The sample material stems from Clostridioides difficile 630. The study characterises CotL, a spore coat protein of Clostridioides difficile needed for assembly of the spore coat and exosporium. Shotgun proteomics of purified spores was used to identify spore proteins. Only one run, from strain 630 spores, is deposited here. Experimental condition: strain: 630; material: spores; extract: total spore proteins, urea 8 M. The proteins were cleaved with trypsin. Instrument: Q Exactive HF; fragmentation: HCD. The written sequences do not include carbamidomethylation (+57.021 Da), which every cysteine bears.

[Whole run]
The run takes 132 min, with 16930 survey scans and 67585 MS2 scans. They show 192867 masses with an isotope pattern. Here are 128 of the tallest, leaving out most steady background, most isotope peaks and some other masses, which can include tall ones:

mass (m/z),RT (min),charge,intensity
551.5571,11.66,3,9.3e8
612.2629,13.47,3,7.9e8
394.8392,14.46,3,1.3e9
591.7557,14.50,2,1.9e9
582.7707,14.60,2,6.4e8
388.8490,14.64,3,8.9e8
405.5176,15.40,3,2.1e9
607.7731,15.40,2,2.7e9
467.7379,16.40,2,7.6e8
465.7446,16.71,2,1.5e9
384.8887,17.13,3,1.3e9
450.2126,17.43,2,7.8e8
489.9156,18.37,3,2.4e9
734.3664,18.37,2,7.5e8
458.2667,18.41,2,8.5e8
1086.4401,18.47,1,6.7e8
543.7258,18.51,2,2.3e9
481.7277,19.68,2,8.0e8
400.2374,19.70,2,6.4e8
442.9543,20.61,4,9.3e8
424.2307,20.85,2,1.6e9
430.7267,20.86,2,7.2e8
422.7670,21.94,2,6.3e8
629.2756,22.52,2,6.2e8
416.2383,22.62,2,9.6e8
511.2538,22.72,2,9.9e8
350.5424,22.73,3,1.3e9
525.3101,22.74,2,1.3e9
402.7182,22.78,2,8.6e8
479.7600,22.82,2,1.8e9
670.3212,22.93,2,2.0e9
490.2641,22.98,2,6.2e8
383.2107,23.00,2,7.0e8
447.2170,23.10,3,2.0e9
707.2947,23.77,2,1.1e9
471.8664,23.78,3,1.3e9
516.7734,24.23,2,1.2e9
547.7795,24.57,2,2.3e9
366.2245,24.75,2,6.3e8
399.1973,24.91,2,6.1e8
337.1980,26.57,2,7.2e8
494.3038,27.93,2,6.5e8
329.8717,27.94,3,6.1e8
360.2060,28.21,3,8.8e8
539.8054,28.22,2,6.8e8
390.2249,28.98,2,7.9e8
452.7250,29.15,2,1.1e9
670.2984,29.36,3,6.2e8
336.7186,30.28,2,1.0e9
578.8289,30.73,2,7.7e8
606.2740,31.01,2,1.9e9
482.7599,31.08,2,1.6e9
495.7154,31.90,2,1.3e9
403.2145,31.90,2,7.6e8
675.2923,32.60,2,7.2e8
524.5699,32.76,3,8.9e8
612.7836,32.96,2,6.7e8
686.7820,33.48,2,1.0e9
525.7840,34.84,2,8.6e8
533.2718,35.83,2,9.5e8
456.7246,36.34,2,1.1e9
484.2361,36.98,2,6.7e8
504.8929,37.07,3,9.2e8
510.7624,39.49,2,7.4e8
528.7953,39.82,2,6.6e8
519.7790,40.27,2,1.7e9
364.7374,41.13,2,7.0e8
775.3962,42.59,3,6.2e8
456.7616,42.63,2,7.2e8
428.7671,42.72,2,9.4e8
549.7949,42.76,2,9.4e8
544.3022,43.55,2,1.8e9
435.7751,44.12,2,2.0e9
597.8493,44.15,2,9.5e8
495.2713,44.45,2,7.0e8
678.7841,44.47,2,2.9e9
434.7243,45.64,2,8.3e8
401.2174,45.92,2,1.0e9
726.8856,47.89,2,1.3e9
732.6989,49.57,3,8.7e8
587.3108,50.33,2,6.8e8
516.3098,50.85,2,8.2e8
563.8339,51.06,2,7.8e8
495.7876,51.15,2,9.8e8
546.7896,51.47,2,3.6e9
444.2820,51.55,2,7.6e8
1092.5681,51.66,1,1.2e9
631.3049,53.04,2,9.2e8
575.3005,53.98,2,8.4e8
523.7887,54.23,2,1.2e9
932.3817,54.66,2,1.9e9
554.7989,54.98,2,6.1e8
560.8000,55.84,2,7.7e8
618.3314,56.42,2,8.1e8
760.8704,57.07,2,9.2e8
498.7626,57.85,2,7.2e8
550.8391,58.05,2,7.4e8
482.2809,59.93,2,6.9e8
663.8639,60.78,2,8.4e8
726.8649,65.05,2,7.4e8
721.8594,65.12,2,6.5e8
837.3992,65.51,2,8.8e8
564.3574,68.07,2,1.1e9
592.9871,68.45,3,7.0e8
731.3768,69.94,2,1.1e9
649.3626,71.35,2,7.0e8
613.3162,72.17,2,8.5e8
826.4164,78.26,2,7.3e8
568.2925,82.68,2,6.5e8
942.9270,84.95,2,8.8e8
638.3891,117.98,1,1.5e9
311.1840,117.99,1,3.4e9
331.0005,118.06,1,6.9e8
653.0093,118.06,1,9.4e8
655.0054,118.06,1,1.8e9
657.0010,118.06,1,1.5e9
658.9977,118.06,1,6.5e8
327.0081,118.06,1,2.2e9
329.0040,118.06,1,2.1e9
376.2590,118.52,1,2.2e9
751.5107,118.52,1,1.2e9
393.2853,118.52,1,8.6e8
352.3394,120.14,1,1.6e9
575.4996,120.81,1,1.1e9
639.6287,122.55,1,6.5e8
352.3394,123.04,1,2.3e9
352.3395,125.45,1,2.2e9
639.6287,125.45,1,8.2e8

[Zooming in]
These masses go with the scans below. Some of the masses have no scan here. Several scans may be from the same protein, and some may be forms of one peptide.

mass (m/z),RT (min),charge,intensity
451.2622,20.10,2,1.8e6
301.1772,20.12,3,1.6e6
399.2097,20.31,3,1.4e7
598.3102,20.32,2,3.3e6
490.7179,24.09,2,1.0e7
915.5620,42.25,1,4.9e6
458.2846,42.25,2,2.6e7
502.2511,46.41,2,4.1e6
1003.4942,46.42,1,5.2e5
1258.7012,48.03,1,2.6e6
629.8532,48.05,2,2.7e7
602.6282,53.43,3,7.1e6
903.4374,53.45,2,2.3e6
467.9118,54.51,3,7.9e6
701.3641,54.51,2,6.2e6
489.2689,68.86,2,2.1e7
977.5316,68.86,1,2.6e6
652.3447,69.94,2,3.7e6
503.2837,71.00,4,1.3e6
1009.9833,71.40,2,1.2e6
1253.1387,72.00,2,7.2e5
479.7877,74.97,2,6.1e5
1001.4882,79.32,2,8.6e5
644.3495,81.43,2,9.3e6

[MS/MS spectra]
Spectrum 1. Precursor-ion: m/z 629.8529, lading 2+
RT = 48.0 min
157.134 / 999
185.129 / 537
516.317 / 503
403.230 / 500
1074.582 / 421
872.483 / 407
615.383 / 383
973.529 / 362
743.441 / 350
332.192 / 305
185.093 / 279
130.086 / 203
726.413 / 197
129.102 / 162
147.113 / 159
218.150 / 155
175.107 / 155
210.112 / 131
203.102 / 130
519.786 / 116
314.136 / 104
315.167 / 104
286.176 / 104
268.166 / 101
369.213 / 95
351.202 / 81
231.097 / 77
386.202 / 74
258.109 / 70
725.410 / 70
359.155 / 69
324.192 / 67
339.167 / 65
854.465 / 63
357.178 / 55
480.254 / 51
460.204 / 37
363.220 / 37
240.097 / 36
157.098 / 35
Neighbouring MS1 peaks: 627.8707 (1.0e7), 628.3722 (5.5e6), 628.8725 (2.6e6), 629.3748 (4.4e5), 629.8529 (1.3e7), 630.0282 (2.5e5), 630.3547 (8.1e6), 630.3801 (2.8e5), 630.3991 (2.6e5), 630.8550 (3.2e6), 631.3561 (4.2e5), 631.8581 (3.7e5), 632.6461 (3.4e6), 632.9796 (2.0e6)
Candidate: ALTTEQVLANAK
Probability: 0.99
Source protein: Tyrosine--tRNA ligase (tyrS, Q18C40)
Annotated peaks: 129.102 y1-H2O, 130.086 y1-NH3, 147.113 y1, 157.134 a2, 175.107 int(TT-CO), 185.093 int(TT-H2O), 185.129 b2, 203.102 int(TT), 218.150 y2, 231.097 int(TE), 240.097 int(EQ-H2O), 258.109 int(EQ), 268.166 b3-H2O, 286.176 b3, 315.167 y3-NH3, 332.192 y3, 339.167 int(EQV-H2O), 357.178 int(EQV), 359.155 int(TEQ), 369.213 b4-H2O, 386.202 y4-NH3, 403.230 y4, 460.204 int(TTEQ), 516.317 y5, 615.383 y6, 726.413 y7-NH3, 743.441 y7, 854.465 y8-H2O, 872.483 y8, 973.529 y9, 1074.582 y10

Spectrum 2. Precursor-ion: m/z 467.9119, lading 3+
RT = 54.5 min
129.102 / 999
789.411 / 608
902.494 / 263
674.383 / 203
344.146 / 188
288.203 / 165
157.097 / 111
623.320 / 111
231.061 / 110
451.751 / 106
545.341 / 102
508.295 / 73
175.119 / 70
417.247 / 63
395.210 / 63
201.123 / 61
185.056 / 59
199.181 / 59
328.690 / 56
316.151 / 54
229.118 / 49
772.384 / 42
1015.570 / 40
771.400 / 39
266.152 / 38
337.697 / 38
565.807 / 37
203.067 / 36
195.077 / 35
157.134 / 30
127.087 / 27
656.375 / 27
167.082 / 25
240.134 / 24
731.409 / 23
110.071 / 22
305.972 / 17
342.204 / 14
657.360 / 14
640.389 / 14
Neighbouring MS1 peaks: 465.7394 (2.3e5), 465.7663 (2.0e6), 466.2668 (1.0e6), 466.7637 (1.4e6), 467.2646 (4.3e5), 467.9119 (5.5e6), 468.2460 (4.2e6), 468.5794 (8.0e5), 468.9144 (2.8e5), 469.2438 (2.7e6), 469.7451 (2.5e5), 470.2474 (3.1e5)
Candidate: GVDDLIDEKELR
Probability: 0.99
Source protein: Tyrosine--tRNA ligase (tyrS, Q18C40)
Annotated peaks: 129.102 a2, 157.097 b2, 175.119 y1, 201.123 int(DL-CO), 203.067 int(DD-CO), 229.118 int(DL), 231.061 int(DD), 288.203 y2, 328.690 y5-H2O++, 337.697 y5++, 342.204 int(DLI), 344.146 int(DDL), 395.210 y6++, 417.247 y3, 451.751 y7++, 508.295 y8++, 545.341 y4, 565.807 y9++, 623.320 y10++, 656.375 y5-H2O, 657.360 y5-NH3, 674.383 y5, 771.400 y6-H2O, 772.384 y6-NH3, 789.411 y6, 902.494 y7, 1015.570 y8

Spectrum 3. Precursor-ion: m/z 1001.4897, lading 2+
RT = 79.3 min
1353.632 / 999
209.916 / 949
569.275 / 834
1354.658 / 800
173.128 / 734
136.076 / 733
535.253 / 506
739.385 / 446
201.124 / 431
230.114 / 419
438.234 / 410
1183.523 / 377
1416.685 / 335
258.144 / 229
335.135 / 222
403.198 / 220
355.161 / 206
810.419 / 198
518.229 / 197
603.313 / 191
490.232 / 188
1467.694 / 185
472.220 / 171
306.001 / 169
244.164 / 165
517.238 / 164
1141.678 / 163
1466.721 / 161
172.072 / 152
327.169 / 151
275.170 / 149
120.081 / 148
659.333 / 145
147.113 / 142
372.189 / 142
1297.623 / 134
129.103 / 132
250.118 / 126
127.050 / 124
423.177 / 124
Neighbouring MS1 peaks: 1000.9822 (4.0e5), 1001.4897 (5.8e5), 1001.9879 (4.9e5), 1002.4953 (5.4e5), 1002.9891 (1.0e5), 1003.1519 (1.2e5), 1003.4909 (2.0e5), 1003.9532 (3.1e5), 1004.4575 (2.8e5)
Candidate: SLGNYIGIDEEAGIMYQK as its M+1 isotope
Probability: 0.99
Source protein: Tyrosine--tRNA ligase (tyrS, Q18C40)
Annotated peaks: 129.103 y1-H2O, 136.076 Y immonium, 147.113 y1, 172.072 int(GN), 173.128 a2, 201.124 b2, 258.144 b3, 275.170 y2, 335.135 int(GNY), 355.161 b4-NH3, 372.189 b4, 438.234 y3, 517.238 b5-H2O, 518.229 b5-NH3, 535.253 b5, 569.275 y4, 739.385 y6, 810.419 y7, 1183.523 y10, 1353.632 y12, 1466.721 y13

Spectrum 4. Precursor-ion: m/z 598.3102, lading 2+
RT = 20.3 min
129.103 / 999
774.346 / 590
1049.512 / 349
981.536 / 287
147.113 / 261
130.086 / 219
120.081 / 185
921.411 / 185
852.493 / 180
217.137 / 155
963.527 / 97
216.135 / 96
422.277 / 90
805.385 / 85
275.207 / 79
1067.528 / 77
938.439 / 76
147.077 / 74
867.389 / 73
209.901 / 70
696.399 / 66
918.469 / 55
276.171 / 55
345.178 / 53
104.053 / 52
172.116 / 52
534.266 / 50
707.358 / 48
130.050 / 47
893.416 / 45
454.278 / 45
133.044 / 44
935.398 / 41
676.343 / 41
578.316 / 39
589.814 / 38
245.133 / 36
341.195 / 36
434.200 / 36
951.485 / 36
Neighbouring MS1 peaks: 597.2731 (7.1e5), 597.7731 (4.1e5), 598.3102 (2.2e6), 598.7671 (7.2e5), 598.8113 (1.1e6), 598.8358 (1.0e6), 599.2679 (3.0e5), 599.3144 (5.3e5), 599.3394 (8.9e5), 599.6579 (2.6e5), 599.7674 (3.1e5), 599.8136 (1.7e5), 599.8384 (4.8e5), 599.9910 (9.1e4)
Candidate: MLEREDFKK
Probability: 0.98
Source protein: Tyrosine--tRNA ligase (tyrS, Q18C40)
Annotated peaks: 104.053 M immonium, 120.081 F immonium, 129.103 y1-H2O, 130.086 y1-NH3, 147.113 y1, 217.137 a2, 245.133 b2, 275.207 y2, 276.171 int(FK), 422.277 y3, 774.346 b6, 893.416 a7, 921.411 b7, 951.485 y7, 1049.512 b8

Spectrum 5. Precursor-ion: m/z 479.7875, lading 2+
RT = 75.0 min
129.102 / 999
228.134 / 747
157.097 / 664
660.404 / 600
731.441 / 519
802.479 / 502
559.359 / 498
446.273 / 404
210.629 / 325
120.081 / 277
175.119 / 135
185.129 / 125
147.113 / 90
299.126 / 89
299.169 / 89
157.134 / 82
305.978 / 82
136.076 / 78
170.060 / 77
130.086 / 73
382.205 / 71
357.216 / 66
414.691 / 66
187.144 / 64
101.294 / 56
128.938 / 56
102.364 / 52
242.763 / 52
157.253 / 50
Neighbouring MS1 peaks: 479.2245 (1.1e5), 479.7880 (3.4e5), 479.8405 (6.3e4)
Candidate: [Carbamyl]-LAATITVAR
Probability: 0.90
Source protein: Tyrosine--tRNA ligase (tyrS, Q18C40)
Annotated peaks: 129.102 a1, 157.097 b1, 175.119 y1, 228.134 b2, 299.169 b3, 357.216 y7-H2O++, 382.205 b4-H2O, 446.273 y4, 559.359 y5, 660.404 y6, 731.441 y7, 802.479 y8

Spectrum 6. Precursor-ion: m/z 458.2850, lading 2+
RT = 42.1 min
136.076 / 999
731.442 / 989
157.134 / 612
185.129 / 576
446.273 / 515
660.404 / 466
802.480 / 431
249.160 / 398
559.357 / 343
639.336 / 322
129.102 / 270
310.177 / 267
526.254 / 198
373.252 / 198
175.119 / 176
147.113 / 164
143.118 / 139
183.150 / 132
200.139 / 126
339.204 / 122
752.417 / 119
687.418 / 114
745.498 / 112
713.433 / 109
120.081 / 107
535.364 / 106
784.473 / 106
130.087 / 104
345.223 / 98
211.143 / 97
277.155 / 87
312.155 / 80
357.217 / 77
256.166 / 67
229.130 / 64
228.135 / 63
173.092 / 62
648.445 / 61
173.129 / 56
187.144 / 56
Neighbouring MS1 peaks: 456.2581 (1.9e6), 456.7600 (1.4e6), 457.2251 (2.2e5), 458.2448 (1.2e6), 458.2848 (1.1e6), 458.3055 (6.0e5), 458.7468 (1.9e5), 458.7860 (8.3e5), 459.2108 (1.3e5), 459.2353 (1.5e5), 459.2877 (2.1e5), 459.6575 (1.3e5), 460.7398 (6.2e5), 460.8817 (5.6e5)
Compared with scan 5, the neutral mass is about 43.00 Da lighter. Recurring here: scan 5's y1, y4, y5, y6, y7 and y8. Shifted by that mass: that scan's b2 to 185.129, b3 to 256.166.
Candidate: LAATITVAR
Probability: 0.99
Source protein: Tyrosine--tRNA ligase (tyrS, Q18C40)
Annotated peaks: 157.134 a2, 173.092 int(AT), 175.119 y1, 185.129 b2, 229.130 y2-NH3, 256.166 b3, 339.204 b4-H2O, 345.223 y3, 357.217 b4, 446.273 y4, 559.357 y5, 660.404 y6, 713.433 y7-H2O, 731.442 y7, 784.473 y8-H2O, 802.480 y8

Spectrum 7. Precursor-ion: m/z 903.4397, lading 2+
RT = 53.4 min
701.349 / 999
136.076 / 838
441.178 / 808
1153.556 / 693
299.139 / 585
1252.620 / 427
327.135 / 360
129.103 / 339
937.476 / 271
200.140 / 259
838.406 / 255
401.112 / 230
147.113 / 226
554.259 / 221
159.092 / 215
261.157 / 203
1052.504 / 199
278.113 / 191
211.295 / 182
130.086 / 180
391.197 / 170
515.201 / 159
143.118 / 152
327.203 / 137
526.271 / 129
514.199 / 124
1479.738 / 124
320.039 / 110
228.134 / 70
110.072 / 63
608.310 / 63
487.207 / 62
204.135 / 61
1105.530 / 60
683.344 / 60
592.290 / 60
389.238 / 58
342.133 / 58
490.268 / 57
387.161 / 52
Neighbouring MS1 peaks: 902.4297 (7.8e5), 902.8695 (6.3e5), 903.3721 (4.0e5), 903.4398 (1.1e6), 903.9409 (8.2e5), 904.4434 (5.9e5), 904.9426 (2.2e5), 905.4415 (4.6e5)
Candidate: YYNLVTDVHPDEVNK
Probability: 0.99
Source protein: Tyrosine--tRNA ligase (tyrS, Q18C40)
Annotated peaks: 110.072 H immonium, 129.103 y1-H2O, 130.086 y1-NH3, 136.076 Y immonium, 147.113 y1, 200.140 int(NL-CO), 228.134 int(NL), 261.157 y2, 278.113 int(YN), 299.139 a2, 327.135 b2, 327.203 int(NLV), 342.133 int(PDE), 391.197 int(YNL), 441.178 b3, 490.268 int(YNLV), 526.271 a4, 554.259 b4, 701.349 y6, 838.406 y7, 937.476 y8, 1052.504 y9, 1105.530 b9, 1153.556 y10, 1252.620 y11, 1479.738 y13

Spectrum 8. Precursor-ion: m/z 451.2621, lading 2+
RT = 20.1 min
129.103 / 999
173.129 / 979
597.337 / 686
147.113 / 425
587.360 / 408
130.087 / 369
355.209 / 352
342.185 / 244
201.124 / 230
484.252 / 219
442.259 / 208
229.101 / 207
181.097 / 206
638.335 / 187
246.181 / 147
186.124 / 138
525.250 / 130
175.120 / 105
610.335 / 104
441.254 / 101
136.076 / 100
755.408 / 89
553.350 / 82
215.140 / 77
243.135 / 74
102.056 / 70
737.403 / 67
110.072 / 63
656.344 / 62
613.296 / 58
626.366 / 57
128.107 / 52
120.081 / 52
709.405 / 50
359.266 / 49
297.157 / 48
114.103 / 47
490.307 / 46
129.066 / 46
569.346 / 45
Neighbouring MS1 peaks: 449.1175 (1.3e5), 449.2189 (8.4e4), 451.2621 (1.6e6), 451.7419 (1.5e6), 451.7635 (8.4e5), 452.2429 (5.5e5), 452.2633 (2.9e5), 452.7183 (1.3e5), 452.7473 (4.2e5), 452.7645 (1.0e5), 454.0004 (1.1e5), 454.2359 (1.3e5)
Candidate: EGKPMIVK
Probability: 0.95
Source protein: Tyrosine--tRNA ligase (tyrS, Q18C40)
Annotated peaks: 102.056 a1, 129.103 y1-H2O, 130.087 y1-NH3, 147.113 y1, 246.181 y2, 297.157 b3-H2O, 342.185 int(PMI), 359.266 y3, 441.254 int(PMIV), 442.259 precursor-H2O++, 490.307 y4, 525.250 b5-H2O, 587.360 y5, 638.335 b6-H2O, 656.344 b6, 737.403 b7-H2O, 755.408 b7

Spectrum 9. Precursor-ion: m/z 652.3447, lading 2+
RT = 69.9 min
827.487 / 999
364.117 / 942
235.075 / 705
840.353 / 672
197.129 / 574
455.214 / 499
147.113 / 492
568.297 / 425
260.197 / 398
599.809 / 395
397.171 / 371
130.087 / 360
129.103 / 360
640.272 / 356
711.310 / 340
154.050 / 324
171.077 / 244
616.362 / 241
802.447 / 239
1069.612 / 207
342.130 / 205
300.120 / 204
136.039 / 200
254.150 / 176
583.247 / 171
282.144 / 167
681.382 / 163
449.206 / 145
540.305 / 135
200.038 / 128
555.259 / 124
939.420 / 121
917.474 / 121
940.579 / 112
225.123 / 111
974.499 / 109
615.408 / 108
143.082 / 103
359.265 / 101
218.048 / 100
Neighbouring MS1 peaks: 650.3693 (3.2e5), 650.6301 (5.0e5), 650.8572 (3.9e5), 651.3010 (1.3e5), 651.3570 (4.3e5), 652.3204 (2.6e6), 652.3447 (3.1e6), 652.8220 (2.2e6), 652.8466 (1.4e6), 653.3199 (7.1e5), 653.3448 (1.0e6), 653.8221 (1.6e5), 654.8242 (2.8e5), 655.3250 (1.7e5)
Candidate: SM[Oxidation]EIPDELIIK
Probability: 0.99
Source protein: Tyrosine--tRNA ligase (tyrS, Q18C40)
Annotated peaks: 129.103 y1-H2O, 130.087 y1-NH3, 147.113 y1, 171.077 b2-CH4SO, 235.075 b2, 260.197 y2, 300.120 b3-CH4SO, 342.130 int(PDE), 364.117 b3, 455.214 int(EIPD), 568.297 int(PDELI), 615.408 y5, 681.382 int(PDELII), 827.487 y7, 940.579 y8, 1069.612 y9

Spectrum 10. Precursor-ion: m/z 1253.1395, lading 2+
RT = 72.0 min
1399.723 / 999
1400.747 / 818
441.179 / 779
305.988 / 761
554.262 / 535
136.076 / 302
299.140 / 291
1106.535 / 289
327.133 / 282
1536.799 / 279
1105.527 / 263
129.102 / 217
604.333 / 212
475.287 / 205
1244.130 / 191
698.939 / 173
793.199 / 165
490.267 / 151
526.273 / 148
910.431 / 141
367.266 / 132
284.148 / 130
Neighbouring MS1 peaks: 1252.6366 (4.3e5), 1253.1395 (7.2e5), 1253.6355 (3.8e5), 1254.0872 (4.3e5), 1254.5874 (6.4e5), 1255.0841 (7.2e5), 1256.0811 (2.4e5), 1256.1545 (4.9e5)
Candidate: YYNLVTDVHPDEVNKIESQLK as its M+1 isotope
Probability: 0.90
Source protein: Tyrosine--tRNA ligase (tyrS, Q18C40)
Annotated peaks: 129.102 y1-H2O, 136.076 Y immonium, 299.140 a2, 327.133 b2, 441.179 b3, 475.287 y4, 490.267 int(YNLV), 554.262 b4, 604.333 y5, 1105.527 b9, 1106.535 b9 iso1, 1244.130 precursor-NH3++, 1399.723 y12, 1536.799 y13

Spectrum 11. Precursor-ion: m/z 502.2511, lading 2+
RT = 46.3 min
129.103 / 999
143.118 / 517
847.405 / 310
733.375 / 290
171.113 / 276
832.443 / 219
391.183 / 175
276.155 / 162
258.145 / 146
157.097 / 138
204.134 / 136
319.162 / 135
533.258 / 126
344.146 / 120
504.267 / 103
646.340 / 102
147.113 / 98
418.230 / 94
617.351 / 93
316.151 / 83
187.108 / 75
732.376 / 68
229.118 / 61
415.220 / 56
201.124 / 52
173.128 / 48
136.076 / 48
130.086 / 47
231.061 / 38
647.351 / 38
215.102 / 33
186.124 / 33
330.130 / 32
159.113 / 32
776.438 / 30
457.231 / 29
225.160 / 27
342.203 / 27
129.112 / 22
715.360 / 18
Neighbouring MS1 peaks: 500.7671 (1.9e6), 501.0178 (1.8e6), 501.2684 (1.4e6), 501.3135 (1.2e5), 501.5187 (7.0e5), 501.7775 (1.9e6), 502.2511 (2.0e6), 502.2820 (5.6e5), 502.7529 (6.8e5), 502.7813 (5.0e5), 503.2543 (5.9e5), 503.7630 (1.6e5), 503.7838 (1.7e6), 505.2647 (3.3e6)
Compared with scan 2, this peptide measures about 398.23 Da lighter. Recurring here: that scan's b2. Shifted by that mass: scan 2's y4 to 147.113 (y1 here), y5 to 276.155 (y2 here), y6 to 391.183 (y3 here), y7 to 504.267 (y4 here), y8 to 617.351 (y5 here).
Candidate: GVDDLIDEK
Probability: 0.99
Source protein: Tyrosine--tRNA ligase (tyrS, Q18C40)
Annotated peaks: 129.103 a2, 130.086 y1-NH3, 147.113 y1, 157.097 b2, 187.108 int(VD-CO), 201.124 int(DL-CO), 215.102 int(VD), 229.118 int(DL), 231.061 int(DD), 258.145 y2-H2O, 276.155 y2, 330.130 int(VDD), 342.203 int(DLI), 344.146 int(DDL), 391.183 y3, 457.231 int(DDLI), 504.267 y4, 617.351 y5, 732.376 y6, 847.405 y7

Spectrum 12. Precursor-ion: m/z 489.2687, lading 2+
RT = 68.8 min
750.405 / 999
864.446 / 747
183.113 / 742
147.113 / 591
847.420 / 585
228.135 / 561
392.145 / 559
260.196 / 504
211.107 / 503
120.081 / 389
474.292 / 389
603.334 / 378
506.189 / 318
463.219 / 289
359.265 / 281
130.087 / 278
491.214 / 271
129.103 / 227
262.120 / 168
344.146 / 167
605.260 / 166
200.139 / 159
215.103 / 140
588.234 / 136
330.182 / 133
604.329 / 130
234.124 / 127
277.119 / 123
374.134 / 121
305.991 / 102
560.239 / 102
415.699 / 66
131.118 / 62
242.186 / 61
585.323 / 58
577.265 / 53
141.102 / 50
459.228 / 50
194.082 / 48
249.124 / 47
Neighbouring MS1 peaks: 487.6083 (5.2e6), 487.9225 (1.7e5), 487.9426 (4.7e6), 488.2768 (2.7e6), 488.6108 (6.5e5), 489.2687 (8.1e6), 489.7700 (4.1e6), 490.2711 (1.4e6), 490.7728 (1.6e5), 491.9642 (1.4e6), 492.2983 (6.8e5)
Candidate: LNFEDVIK
Probability: 0.99
Source protein: Tyrosine--tRNA ligase (tyrS, Q18C40)
Annotated peaks: 120.081 F immonium, 129.103 y1-H2O, 130.087 y1-NH3, 147.113 y1, 200.139 a2, 211.107 b2-NH3, 215.103 int(DV), 228.135 b2, 234.124 int(NF-CO), 242.186 y2-H2O, 249.124 int(FE-CO), 260.196 y2, 262.120 int(NF), 277.119 int(FE), 344.146 int(EDV), 359.265 y3, 374.134 int(FED-H2O), 392.145 int(FED), 474.292 y4, 491.214 int(FEDV), 506.189 int(NFED), 585.323 y5-H2O, 603.334 y5, 750.405 y6, 847.420 y7-NH3, 864.446 y7

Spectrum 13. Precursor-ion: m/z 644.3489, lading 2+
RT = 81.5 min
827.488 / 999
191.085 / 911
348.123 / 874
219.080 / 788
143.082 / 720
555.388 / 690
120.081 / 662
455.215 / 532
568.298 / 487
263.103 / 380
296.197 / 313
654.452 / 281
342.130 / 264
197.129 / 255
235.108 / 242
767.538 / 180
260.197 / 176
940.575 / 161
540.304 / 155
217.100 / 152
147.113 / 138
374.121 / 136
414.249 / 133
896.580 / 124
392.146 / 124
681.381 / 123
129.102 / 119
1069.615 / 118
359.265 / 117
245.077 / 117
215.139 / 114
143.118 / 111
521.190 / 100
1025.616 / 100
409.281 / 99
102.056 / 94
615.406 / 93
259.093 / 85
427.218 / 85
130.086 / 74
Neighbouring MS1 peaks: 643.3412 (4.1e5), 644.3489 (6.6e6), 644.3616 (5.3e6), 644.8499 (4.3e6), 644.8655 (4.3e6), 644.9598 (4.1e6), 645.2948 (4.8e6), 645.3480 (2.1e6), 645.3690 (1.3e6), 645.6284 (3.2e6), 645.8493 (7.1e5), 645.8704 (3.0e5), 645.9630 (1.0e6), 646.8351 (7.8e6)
Against scan 9, the neutral mass is about 15.99 Da lighter. Shared peaks include scan 9's y1, y2, y5, y7, y8 and y9. Shifted by that mass: that scan's b2 to 219.080, b3 to 348.123.
Candidate: SMEIPDELIIK
Probability: 0.99
Source protein: Tyrosine--tRNA ligase (tyrS, Q18C40)
Annotated peaks: 102.056 E immonium, 129.102 y1-H2O, 130.086 y1-NH3, 147.113 y1, 191.085 a2, 219.080 b2, 260.197 y2, 342.130 int(PDE), 348.123 b3, 414.249 y7++, 455.215 int(EIPD), 568.298 int(PDELI), 615.406 y5, 681.381 int(PDELII), 827.488 y7, 940.575 y8, 1069.615 y9
Probable co-eluting peptide: FDEEIVPVVIK (2+, m/z 644.37): 263.103 b2, 359.265 y3, 392.146 b3, 521.190 b4, 555.388 y5, 654.452 y6, 767.538 y7, 896.580 y8

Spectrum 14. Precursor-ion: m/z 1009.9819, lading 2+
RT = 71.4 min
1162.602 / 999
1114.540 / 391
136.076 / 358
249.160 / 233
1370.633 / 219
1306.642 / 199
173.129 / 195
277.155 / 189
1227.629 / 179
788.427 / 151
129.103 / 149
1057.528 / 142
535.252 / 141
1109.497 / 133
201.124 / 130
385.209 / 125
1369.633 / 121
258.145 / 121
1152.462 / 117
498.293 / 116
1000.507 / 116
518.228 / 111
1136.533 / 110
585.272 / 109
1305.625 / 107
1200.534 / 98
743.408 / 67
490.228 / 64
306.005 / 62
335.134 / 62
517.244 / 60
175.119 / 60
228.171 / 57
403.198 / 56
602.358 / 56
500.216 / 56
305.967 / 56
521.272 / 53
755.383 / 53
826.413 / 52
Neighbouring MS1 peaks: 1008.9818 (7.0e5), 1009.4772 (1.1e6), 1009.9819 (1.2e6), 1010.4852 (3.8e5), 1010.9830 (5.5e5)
Candidate: SLGNYIGIDEEAGIM[Oxidation]YQK as its M+2 isotope
Probability: 0.90
Source protein: Tyrosine--tRNA ligase (tyrS, Q18C40)
Annotated peaks: 129.103 y1-H2O, 136.076 Y immonium, 173.129 a2, 201.124 b2, 258.145 b3, 335.134 int(GNY), 517.244 b5-H2O, 518.228 b5-NH3, 521.272 y4-CH4SO, 535.252 b5, 585.272 y4, 755.383 y6, 826.413 y7, 1305.625 y12-CH4SO, 1369.633 y12, 1370.633 y12 iso1

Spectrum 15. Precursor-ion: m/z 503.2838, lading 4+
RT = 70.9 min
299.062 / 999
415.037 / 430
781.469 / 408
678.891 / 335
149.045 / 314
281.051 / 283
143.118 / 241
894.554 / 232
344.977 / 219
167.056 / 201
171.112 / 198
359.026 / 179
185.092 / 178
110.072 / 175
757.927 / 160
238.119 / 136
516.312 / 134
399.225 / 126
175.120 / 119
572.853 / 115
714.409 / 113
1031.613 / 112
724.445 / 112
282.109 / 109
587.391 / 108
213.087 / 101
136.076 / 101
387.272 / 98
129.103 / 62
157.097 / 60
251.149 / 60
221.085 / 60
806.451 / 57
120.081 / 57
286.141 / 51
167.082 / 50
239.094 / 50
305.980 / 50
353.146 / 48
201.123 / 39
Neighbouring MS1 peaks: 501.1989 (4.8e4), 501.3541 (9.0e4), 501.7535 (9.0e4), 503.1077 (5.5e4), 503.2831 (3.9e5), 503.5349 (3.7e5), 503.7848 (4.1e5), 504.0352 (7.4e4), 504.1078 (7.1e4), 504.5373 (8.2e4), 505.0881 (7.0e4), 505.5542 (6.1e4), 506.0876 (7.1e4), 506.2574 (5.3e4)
Candidate: LGLDPSAPDIHLGHTVVLR
Probability: 0.99
Source protein: Tyrosine--tRNA ligase (tyrS, Q18C40)
Annotated peaks: 110.072 H immonium, 143.118 a2, 157.097 int(PS-CO), 167.082 int(PS-H2O), 171.112 b2, 175.120 y1, 185.092 int(PS), 201.123 int(TV), 213.087 int(DP), 251.149 int(IH), 286.141 int(GLD), 387.272 y3, 399.225 b4, 516.312 y9++, 572.853 y10++, 587.391 y5, 678.891 y12++, 714.409 y13++, 724.445 y6, 757.927 y14++, 781.469 y7, 806.451 y15++, 894.554 y8, 1031.613 y9

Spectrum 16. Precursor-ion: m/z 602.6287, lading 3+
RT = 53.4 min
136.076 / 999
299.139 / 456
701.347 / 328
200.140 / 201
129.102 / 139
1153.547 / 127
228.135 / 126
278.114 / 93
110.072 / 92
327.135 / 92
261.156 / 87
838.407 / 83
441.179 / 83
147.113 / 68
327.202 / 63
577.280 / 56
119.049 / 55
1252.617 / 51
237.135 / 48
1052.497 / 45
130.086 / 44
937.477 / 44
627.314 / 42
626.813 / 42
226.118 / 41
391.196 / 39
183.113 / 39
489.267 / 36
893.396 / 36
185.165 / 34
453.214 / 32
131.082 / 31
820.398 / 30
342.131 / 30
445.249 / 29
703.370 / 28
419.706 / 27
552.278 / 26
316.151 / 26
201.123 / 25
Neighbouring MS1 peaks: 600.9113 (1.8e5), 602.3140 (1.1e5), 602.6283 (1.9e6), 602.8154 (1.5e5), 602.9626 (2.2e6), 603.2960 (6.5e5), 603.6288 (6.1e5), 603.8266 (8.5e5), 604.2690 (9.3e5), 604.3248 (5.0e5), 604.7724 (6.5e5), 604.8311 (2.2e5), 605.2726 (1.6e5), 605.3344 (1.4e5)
Same neutral mass as scan 7, at another charge and at about the same time. Shared peaks include scan 7's y1, y2, y6, y7, y8, y9, y10 and y11.
Candidate: YYNLVTDVHPDEVNK
Probability: 0.99
Source protein: Tyrosine--tRNA ligase (tyrS, Q18C40)
Annotated peaks: 110.072 H immonium, 129.102 y1-H2O, 130.086 y1-NH3, 131.082 y2++, 136.076 Y immonium, 147.113 y1, 183.113 int(VT-H2O), 200.140 int(NL-CO), 201.123 int(VT), 228.135 int(NL), 237.135 int(VH), 261.156 y2, 278.114 int(YN), 299.139 a2, 316.151 int(VTD), 327.135 b2, 327.202 int(NLV), 342.131 int(PDE), 391.196 int(YNL), 419.706 y7++, 441.179 b3, 453.214 int(TDVH), 489.267 y4, 577.280 y10++, 626.813 y11++, 627.314 y11++ iso1, 701.347 y6, 820.398 y7-H2O, 838.407 y7, 937.477 y8, 1052.497 y9, 1153.547 y10, 1252.617 y11

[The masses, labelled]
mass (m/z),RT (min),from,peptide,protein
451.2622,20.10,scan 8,EGKPMIVK,tyrS
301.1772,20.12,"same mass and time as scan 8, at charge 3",EGKPMIVK,tyrS
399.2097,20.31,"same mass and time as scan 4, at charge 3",MLEREDFKK,tyrS
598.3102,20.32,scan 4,MLEREDFKK,tyrS
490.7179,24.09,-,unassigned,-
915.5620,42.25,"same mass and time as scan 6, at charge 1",LAATITVAR,tyrS
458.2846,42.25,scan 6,LAATITVAR,tyrS
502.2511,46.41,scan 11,GVDDLIDEK,tyrS
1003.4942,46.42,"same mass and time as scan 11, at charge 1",GVDDLIDEK,tyrS
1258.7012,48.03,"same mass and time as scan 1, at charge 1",ALTTEQVLANAK,tyrS
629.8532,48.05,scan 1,ALTTEQVLANAK,tyrS
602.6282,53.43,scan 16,YYNLVTDVHPDEVNK,tyrS
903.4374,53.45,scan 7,YYNLVTDVHPDEVNK,tyrS
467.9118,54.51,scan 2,GVDDLIDEKELR,tyrS
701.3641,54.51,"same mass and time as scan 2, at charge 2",GVDDLIDEKELR,tyrS
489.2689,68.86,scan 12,LNFEDVIK,tyrS
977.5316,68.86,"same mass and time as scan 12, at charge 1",LNFEDVIK,tyrS
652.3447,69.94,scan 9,SM[Oxidation]EIPDELIIK,tyrS
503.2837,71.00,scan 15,LGLDPSAPDIHLGHTVVLR,tyrS
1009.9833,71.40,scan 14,SLGNYIGIDEEAGIM[Oxidation]YQK as its M+2 isotope,tyrS
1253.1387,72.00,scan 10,YYNLVTDVHPDEVNKIESQLK as its M+1 isotope,tyrS
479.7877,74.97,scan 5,[Carbamyl]-LAATITVAR,tyrS
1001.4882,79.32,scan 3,SLGNYIGIDEEAGIMYQK as its M+1 isotope,tyrS
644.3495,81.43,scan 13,SMEIPDELIIK,tyrS

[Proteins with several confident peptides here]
- Scans 1, 2, 3, 4, 5, 6, 7, 8, 9, 10, 11, 12, 13, 14, 15 and 16: 12 peptides of Tyrosine--tRNA ligase (tyrS, Q18C40). These scans cover residues 14-25, 34-60, 95-106, 133-158 and 234-283 of its 402 residues.